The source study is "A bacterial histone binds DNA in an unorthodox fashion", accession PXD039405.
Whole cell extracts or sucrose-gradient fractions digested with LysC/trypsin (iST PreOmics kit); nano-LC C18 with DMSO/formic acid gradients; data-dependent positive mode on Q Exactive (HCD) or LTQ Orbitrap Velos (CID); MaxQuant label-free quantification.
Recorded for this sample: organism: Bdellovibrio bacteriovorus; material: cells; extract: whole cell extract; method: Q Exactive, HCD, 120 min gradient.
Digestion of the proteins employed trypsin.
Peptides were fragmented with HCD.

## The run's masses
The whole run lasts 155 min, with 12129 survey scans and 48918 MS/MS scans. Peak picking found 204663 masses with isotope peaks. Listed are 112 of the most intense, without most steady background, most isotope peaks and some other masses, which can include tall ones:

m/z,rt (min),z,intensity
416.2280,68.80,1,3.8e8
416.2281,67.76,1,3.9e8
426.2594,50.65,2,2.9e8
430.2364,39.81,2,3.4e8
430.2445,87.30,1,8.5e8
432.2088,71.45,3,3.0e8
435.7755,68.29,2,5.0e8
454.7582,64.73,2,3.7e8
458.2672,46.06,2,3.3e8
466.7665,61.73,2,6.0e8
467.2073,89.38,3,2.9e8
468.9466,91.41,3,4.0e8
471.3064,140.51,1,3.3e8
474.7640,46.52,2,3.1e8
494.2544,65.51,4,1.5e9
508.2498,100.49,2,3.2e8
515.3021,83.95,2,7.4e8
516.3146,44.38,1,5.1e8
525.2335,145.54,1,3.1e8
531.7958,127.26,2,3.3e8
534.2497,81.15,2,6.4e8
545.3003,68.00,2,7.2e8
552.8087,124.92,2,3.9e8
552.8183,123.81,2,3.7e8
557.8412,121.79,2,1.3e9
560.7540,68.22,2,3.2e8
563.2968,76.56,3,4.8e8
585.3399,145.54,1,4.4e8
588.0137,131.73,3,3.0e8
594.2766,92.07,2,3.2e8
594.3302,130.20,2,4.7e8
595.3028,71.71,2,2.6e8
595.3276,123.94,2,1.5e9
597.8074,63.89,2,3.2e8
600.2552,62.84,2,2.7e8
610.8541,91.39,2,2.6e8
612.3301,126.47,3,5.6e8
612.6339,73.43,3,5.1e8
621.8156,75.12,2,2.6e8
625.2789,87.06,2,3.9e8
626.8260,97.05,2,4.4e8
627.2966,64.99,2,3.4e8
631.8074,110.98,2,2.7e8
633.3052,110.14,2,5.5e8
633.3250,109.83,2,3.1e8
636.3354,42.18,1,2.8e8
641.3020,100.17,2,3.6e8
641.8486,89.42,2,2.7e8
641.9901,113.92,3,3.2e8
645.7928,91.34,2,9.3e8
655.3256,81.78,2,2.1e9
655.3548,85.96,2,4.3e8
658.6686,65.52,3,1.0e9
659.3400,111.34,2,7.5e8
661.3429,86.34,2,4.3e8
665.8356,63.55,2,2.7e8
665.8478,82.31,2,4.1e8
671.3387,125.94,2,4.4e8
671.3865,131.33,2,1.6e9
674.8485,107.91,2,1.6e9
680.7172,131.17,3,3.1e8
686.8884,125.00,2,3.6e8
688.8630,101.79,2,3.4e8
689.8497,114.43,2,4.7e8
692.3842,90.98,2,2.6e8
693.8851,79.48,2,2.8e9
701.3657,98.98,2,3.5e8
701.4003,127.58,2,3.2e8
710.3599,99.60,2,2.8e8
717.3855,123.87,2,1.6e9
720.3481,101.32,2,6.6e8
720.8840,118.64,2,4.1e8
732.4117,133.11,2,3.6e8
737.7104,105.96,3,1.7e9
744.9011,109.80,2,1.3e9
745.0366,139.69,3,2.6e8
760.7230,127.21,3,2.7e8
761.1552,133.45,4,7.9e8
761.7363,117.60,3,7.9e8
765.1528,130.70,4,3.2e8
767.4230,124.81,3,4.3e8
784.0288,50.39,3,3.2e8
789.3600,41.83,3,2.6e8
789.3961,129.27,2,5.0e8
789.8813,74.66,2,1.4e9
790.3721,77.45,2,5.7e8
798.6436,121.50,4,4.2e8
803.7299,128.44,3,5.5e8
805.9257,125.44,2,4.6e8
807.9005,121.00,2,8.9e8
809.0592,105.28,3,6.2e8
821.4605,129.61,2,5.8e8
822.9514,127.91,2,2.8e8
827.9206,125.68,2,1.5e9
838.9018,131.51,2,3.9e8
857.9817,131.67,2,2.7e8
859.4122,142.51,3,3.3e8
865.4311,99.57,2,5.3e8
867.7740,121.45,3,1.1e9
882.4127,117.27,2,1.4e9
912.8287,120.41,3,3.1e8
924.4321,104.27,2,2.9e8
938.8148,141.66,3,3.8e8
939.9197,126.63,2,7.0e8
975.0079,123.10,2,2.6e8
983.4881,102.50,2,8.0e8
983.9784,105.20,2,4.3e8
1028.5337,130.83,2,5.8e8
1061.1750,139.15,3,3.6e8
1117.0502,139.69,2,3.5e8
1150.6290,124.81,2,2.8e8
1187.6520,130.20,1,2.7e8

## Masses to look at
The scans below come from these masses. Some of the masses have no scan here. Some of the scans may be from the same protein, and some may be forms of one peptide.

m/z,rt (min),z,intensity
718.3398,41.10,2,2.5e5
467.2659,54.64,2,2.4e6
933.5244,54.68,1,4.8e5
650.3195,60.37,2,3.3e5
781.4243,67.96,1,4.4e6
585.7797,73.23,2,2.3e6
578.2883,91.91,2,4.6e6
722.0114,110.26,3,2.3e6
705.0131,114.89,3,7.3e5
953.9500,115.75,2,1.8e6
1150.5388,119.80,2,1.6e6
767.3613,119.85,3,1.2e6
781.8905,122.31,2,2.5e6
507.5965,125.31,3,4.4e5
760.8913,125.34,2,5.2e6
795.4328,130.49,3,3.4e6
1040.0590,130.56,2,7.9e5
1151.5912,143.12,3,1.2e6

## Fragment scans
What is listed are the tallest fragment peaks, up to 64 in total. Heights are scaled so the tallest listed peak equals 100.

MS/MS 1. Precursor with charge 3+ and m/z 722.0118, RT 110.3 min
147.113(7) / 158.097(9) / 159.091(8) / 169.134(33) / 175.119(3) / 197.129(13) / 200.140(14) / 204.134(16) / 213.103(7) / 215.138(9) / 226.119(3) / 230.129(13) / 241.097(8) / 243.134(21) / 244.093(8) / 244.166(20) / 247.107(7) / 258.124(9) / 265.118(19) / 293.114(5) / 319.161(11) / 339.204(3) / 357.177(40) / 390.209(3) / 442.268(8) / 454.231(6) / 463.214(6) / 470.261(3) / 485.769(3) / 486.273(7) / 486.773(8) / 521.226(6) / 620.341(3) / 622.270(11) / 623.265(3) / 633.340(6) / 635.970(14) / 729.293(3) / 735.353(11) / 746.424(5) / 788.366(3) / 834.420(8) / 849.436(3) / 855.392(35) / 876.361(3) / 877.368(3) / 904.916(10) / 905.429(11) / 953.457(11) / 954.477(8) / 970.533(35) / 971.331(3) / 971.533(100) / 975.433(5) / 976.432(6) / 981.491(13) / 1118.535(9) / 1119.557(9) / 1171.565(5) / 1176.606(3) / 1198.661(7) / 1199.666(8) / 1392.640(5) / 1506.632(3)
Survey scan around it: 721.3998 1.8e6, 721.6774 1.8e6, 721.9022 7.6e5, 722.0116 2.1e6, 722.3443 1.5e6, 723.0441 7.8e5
Sequence: WAPVGGADQYHFVLTSDDGK at M+1 (99%)
Assignments:
  147.113 y1
  159.091 imm W
  204.134 y2
  230.129 a2
  244.093 int. GAD
  258.124 b2
  319.161 y3
  521.226 y5
  622.270 y6
  635.970 y18+++
  735.353 y7
  834.420 y8
  855.392 y16++
  953.457 y18++
  981.491 y9
  1392.640 y12-NH3

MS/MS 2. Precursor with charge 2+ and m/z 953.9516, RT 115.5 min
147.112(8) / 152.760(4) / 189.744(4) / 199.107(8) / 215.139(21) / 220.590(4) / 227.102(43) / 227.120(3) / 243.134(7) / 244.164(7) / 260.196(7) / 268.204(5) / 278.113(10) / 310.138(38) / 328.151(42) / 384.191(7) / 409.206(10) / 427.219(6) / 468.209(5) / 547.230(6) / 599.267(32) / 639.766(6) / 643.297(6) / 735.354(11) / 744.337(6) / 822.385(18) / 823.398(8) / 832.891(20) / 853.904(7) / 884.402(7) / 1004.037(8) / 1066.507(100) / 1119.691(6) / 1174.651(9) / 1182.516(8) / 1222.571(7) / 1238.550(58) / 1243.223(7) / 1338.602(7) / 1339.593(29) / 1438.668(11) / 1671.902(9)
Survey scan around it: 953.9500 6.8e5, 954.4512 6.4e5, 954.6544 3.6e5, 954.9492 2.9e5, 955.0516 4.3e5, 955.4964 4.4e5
Sequence: ELPETVGDPFSGSSEDLK (90%)
Assignments:
  147.112 y1
  199.107 int. PE-CO
  215.139 a2
  227.102 int. PE
  243.134 b2
  260.196 y2
  310.138 int. PET-H2O
  328.151 int. PET
  427.219 int. PETV
  599.267 int. PETVGD
  735.354 y7
  822.385 y8
  832.891 y16++
  1066.507 y10
  1238.550 y12
  1438.668 y14

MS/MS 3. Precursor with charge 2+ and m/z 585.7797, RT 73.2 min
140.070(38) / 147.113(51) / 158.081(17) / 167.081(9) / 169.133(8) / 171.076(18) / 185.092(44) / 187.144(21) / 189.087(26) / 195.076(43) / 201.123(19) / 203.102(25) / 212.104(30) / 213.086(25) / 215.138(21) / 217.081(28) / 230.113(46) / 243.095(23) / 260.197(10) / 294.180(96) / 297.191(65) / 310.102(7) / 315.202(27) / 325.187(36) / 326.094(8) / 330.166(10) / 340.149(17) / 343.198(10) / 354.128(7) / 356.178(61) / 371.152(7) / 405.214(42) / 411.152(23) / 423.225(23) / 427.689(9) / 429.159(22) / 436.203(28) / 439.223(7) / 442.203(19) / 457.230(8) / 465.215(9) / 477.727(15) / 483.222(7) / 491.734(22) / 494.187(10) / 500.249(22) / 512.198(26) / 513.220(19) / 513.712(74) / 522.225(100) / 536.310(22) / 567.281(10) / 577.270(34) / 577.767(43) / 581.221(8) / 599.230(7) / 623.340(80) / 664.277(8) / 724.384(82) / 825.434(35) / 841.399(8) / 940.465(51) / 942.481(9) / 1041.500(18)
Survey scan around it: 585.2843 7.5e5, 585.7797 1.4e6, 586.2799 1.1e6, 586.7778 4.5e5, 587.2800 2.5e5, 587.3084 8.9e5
Sequence: ETDTTSLEFK (99%)
Assignments:
  147.113 y1
  203.102 a2
  213.086 b2-H2O
  294.180 y2
  330.166 int. SLE
  405.214 y3-H2O
  423.225 y3
  429.159 b4-H2O
  536.310 y4
  577.270 prec-NH3++
  577.767 prec-NH3++ M+1
  623.340 y5
  724.384 y6
  825.434 y7
  940.465 y8
  1041.500 y9

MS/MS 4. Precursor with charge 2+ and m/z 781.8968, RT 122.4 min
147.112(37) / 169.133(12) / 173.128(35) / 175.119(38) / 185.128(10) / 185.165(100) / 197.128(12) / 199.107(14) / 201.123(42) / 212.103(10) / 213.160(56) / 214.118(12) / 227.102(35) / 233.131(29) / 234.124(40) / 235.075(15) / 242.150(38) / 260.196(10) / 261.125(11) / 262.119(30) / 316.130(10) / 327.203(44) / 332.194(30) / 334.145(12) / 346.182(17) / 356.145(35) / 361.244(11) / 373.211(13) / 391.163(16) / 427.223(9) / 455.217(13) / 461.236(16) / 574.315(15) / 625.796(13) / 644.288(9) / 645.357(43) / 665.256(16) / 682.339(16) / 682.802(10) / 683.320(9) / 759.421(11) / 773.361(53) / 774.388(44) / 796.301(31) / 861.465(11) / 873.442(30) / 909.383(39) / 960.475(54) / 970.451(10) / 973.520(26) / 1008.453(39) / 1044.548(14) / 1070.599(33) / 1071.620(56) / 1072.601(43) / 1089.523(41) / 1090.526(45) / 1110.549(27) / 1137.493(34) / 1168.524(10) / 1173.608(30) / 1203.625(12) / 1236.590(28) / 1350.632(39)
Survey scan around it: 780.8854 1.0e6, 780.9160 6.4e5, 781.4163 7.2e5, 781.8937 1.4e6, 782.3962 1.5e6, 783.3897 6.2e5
Sequence: LVNFEWEAIENAK (99%)
Assignments:
  147.112 y1
  185.165 a2
  201.123 y2-NH3
  213.160 b2
  327.203 b3
  332.194 y3
  391.163 int. NFE
  461.236 y4
  574.315 y5
  645.357 y6
  960.475 y8
  1089.523 y9
  1090.526 y9 M+1
  1236.590 y10
  1350.632 y11

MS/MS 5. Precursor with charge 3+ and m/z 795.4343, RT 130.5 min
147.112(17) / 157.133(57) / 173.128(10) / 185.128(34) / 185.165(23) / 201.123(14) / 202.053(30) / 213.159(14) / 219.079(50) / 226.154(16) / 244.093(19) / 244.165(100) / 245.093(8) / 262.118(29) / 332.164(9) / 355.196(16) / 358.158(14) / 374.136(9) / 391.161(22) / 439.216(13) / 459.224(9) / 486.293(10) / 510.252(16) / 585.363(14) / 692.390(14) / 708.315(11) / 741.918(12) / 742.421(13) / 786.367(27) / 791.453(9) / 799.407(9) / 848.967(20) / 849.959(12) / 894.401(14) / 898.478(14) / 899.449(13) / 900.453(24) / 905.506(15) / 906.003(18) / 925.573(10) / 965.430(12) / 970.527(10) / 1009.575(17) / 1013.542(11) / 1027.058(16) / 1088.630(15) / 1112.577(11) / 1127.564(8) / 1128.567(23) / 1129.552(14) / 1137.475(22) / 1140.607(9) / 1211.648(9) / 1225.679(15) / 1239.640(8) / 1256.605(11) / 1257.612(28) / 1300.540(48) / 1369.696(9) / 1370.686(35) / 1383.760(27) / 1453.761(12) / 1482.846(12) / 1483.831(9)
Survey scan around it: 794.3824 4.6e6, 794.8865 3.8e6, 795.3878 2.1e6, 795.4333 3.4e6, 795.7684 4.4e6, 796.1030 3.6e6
Sequence: ALFNEIDVVGTHYNLLVLEPK (99%)
Assignments:
  147.112 y1
  157.133 a2
  185.128 b2
  226.154 y2-H2O
  244.165 y2
  355.196 y3-H2O
  358.158 int. EID
  391.161 int. FNE
  486.293 y4
  585.363 y5
  692.390 y12++
  741.918 y13++
  742.421 y13++ M+1
  786.367 b7-NH3
  791.453 y14++
  848.967 y15++
  905.506 y16++
  906.003 y16++ M+1
  925.573 y8
  1027.058 y18++
  1088.630 y9
  1225.679 y10
  1383.760 y12
  1482.846 y13
Likely co-fragmented peptide: AM[Oxidation]IEDLIFEAYEK [z=2] - b2 219.079, b3 332.164, y3 439.216, y4 510.252, y7 899.449, y9 1127.564, y10 1256.605, y11 1369.696

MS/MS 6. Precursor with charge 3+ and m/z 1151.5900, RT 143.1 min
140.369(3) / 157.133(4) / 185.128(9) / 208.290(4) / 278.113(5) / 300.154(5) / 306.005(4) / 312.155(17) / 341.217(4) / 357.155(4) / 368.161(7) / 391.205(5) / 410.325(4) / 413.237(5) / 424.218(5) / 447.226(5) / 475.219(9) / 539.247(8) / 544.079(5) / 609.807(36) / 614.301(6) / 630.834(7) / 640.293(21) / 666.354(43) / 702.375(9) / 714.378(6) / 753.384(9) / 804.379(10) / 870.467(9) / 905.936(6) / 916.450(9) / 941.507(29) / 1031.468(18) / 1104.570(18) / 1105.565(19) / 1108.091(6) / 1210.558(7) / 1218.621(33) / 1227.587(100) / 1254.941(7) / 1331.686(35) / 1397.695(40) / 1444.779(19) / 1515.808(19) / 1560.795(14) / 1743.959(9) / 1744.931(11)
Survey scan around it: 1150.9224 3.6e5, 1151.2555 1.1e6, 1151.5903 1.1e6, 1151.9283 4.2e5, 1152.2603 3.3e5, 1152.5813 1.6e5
Sequence: no reliable match

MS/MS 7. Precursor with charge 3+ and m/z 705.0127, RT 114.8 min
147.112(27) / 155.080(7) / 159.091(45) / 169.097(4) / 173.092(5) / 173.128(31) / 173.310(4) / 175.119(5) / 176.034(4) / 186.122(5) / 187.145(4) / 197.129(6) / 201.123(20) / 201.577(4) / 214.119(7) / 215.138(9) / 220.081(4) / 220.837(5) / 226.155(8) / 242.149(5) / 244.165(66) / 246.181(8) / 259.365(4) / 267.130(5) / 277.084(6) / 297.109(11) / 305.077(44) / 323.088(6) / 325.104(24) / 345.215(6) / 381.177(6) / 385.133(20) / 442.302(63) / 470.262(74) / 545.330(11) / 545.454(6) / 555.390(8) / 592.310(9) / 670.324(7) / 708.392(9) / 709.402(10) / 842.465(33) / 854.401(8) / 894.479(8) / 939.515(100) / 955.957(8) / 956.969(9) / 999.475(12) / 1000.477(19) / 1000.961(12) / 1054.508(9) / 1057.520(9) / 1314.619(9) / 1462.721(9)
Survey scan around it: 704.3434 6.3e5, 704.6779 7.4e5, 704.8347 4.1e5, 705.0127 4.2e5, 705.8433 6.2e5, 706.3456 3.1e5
Sequence: ISSAGPHFGAEYWYSLTPK at M+2 (99%)
Assignments:
  147.112 y1
  159.091 imm W
  173.128 a2
  201.123 b2
  226.155 y2-H2O
  244.165 y2
  345.215 y3
  545.330 y5
  708.392 y6
  709.402 y6 M+1
  854.401 b9
  894.479 y7
  955.957 y17++
  999.475 y18++
  1054.508 b11
  1057.520 y8
  1314.619 y11

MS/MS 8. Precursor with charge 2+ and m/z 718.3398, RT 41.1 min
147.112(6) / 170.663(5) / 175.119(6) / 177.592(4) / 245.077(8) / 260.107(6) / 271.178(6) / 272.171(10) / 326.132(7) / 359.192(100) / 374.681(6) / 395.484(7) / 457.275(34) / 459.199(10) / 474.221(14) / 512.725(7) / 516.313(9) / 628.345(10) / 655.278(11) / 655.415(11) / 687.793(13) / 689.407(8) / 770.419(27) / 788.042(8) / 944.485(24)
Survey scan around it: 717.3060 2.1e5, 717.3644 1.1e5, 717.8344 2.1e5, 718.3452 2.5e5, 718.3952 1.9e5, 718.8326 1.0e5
Sequence: none found

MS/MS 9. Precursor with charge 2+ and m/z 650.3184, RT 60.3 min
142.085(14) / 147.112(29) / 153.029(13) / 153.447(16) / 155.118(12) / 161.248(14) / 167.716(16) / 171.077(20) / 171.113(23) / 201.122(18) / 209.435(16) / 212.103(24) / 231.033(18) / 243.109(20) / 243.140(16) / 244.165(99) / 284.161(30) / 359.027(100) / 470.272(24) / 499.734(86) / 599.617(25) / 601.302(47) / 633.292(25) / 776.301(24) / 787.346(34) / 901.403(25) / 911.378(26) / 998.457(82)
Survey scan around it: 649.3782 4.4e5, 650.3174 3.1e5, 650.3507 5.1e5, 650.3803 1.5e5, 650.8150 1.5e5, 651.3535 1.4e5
Sequence: ISTPNGEPMEPK (99%)
Assignments:
  147.112 y1
  201.122 b2
  212.103 int. PN
  244.165 y2
  284.161 b3-H2O
  499.734 y9++
  601.302 y5
  901.403 y8
  998.457 y9

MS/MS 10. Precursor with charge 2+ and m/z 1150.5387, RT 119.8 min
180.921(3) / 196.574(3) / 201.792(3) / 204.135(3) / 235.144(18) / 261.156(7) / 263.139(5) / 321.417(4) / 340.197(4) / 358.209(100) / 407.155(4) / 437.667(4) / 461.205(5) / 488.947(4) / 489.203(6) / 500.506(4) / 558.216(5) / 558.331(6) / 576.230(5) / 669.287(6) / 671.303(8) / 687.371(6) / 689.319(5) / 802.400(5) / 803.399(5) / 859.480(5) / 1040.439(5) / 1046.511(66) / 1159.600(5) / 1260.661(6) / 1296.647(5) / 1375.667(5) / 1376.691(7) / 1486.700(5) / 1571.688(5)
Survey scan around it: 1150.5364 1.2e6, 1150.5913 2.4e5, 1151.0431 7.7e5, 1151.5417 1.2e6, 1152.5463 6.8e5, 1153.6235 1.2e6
Sequence: VYENYQQDTLPFDESLPGGK (99%)
Assignments:
  204.135 y2
  235.144 a2
  261.156 y3
  263.139 b2
  340.197 y4-H2O
  358.209 y4
  407.155 int. YEN
  489.203 b4-NH3
  558.331 y6
  576.230 int. PFDES
  669.287 b5
  687.371 y7
  689.319 int. PFDESL
  802.400 y8
  803.399 y8 M+1
  1040.439 b8
  1046.511 y10
  1159.600 y11
  1260.661 y12
  1375.667 y13
  1486.700 y14-NH3

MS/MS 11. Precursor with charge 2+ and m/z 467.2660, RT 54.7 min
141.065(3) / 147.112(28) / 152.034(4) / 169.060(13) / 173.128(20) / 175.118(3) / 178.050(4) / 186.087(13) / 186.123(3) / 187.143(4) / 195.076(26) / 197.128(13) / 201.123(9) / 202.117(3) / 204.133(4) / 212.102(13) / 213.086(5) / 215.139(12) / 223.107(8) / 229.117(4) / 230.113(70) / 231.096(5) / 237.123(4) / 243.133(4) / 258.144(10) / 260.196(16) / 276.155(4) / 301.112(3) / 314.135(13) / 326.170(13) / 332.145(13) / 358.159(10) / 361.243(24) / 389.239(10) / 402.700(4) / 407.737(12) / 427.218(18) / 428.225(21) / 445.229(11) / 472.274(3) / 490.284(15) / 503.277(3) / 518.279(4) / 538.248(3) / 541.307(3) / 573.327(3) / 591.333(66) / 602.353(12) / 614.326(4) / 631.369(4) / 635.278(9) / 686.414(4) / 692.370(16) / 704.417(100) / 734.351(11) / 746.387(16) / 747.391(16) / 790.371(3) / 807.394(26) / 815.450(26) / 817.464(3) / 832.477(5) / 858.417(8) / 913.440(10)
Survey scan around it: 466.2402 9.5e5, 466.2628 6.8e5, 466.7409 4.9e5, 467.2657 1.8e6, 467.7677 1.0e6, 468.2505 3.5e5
Sequence: TQITETLK (99%)
Assignments:
  147.112 y1
  187.143 int. IT-CO
  197.128 int. IT-H2O
  202.117 a2
  212.102 b2-H2O
  213.086 b2-NH3
  215.139 int. IT
  230.113 b2
  231.096 int. TE
  260.196 y2
  314.135 int. TET-H2O
  326.170 b3-NH3
  332.145 int. TET
  361.243 y3
  407.737 y7-H2O++
  427.218 b4-NH3
  445.229 int. ITET
  472.274 y4-H2O
  490.284 y4
  573.327 y5-H2O
  591.333 y5
  704.417 y6
  815.450 y7-NH3
  832.477 y7
Likely co-fragmented peptide: GQDLELEK [z=2] - b2 186.087, y2 276.155, b3 301.112, y3 389.239, y4 518.279, y5 631.369, y6 746.387

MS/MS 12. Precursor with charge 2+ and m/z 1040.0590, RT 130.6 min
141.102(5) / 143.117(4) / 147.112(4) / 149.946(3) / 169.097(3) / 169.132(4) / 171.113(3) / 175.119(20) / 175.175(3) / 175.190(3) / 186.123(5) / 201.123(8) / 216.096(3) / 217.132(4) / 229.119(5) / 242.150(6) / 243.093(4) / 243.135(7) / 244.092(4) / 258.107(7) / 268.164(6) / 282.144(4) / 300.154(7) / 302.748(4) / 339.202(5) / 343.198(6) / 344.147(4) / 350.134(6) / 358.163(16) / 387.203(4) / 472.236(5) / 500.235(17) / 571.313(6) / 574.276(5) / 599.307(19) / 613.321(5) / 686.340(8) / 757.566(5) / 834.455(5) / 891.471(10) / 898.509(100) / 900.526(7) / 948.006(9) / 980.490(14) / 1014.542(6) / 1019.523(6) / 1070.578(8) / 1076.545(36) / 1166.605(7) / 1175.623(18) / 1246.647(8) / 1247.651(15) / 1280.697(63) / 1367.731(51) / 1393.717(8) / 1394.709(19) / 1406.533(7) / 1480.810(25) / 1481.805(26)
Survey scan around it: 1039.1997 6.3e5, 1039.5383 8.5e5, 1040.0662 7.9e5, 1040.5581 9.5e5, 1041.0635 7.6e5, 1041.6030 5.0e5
Sequence: AEGLEVISPLGDPSNLGALAR (90%)
Assignments:
  143.117 int. GL-CO
  171.113 int. GL
  175.119 y1
  201.123 int. IS
  229.119 int. EV
  242.150 int. LGA
  243.135 int. LE
  258.107 b3
  268.164 int. PLG
  282.144 int. EGL-H2O
  300.154 int. EGL
  472.236 a5
  500.235 b5
  571.313 a6
  599.307 b6
  898.509 y9
  1166.605 y12-NH3
  1280.697 y13
  1367.731 y14
  1480.810 y15
  1481.805 y15 M+1

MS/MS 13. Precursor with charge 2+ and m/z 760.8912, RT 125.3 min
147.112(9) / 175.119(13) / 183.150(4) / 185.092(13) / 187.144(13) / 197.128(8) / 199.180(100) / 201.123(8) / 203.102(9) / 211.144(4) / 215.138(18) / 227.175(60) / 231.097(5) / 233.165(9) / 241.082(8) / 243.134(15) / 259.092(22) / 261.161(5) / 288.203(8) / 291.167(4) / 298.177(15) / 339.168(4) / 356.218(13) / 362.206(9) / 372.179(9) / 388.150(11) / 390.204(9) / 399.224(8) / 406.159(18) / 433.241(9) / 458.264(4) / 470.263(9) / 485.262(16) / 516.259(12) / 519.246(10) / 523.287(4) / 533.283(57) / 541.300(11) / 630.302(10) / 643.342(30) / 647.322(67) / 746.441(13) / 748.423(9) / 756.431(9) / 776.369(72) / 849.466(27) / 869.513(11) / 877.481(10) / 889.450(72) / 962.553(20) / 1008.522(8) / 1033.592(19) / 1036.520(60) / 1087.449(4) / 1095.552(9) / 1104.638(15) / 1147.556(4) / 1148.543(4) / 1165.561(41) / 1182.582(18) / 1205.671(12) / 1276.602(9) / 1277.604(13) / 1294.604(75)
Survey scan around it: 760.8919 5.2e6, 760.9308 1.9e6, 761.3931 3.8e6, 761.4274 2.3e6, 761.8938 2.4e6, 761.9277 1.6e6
Sequence: LIEEFLENPNFR (99%)
Assignments:
  175.119 y1
  199.180 a2
  215.138 int. IE-CO
  227.175 b2
  231.097 int. EE-CO
  233.165 int. FL-CO
  241.082 int. EE-H2O
  243.134 int. IE
  259.092 int. EE
  261.161 int. FL
  356.218 b3
  372.179 int. IEE
  388.150 int. EEF-H2O
  390.204 int. EFL
  406.159 int. EEF
  485.262 b4
  516.259 y4-NH3
  519.246 int. IEEF
  533.283 y4
  630.302 y5-NH3
  647.322 y5
  776.369 y6
  889.450 y7
  1036.520 y8
  1147.556 y9-H2O
  1148.543 y9-NH3
  1165.561 y9
  1276.602 y10-H2O
  1277.604 y10-H2O M+1
  1294.604 y10
Likely co-fragmented peptide: ILLSSMMGSAITAVK [z=2] - y1 147.112, y8 746.441, y9 877.481, y10 1008.522, y11 1095.552, y12 1182.582

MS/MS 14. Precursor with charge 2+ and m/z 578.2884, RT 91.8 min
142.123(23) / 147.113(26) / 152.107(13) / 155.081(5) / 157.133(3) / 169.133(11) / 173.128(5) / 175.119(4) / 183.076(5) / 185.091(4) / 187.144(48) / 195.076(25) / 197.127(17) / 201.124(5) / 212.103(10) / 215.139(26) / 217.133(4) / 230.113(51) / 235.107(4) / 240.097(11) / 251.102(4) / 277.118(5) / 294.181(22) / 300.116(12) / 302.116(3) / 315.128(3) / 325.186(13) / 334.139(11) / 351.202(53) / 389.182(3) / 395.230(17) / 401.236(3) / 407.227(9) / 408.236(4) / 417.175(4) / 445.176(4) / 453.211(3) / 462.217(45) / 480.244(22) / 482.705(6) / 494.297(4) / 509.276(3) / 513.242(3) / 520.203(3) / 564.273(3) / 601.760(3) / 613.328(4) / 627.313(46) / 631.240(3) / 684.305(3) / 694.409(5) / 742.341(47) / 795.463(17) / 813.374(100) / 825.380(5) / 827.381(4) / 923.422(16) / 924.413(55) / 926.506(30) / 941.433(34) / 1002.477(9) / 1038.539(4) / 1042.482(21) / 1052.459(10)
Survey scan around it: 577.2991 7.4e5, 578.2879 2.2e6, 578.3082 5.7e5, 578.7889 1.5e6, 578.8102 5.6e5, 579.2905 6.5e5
Sequence: LTQADFEGFK (99%)
Assignments:
  147.113 y1
  187.144 a2
  197.127 b2-H2O
  215.139 b2
  277.118 int. FE
  294.181 y2
  315.128 int. QAD
  325.186 b3-H2O
  334.139 int. ADF
  351.202 y3
  462.217 y8-H2O++
  480.244 y4
  627.313 y5
  742.341 y6
  813.374 y7
  923.422 y8-H2O
  924.413 y8-NH3
  941.433 y8
  1042.482 y9
Likely co-fragmented peptide: TQMTSIVTFK [z=2] - b2 230.113, y3 395.230, y4 494.297, y6 694.409, y7 795.463, y8 926.506

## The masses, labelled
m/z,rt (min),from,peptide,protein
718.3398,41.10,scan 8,unknown,-
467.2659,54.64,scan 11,TQITETLK,Fibronectin type-III domain-containing protein (Q6MNW3)
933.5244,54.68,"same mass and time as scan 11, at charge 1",TQITETLK,Fibronectin type-III domain-containing protein (Q6MNW3)
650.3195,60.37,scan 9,ISTPNGEPMEPK,Fibronectin type-III domain-containing protein (Q6MNW3)
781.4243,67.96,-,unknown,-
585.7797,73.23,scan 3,ETDTTSLEFK,Fibronectin type-III domain-containing protein (Q6MNW3)
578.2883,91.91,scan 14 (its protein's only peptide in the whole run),LTQADFEGFK,Antitoxin (Q6MMC8) (rests on one peptide)
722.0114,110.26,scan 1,WAPVGGADQYHFVLTSDDGK at M+1,Fibronectin type-III domain-containing protein (Q6MNW3)
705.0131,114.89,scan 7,ISSAGPHFGAEYWYSLTPK at M+2,Fibronectin type-III domain-containing protein (Q6MNW3)
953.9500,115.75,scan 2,ELPETVGDPFSGSSEDLK,Fibronectin type-III domain-containing protein (Q6MNW3)
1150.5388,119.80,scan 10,VYENYQQDTLPFDESLPGGK,Fibronectin type-III domain-containing protein (Q6MNW3)
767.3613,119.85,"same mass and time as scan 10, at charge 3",VYENYQQDTLPFDESLPGGK,Fibronectin type-III domain-containing protein (Q6MNW3)
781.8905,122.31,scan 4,LVNFEWEAIENAK,Fibronectin type-III domain-containing protein (Q6MNW3)
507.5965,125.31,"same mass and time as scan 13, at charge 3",LIEEFLENPNFR,23S rRNA methyltransferase (Q6MMJ6)
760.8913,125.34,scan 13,LIEEFLENPNFR,23S rRNA methyltransferase (Q6MMJ6)
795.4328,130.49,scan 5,ALFNEIDVVGTHYNLLVLEPK,23S rRNA methyltransferase (Q6MMJ6)
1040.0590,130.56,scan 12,AEGLEVISPLGDPSNLGALAR,23S rRNA methyltransferase (Q6MMJ6)
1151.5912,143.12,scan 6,unknown,-

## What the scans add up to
- Scans 1, 2, 3, 4, 7, 9, 10 and 11: 8 peptides of Fibronectin type-III domain-containing protein (Bd1117, Q6MNW3). These scans cover residues 27-39, 120-157, 246-265, 409-445 and 461-472 of its 537 residues.
- Scans 5, 12 and 13: 3 peptides of 23S rRNA methyltransferase (Bd1632, Q6MMJ6). These scans cover residues 37-48, 81-101 and 111-131 of its 251 residues.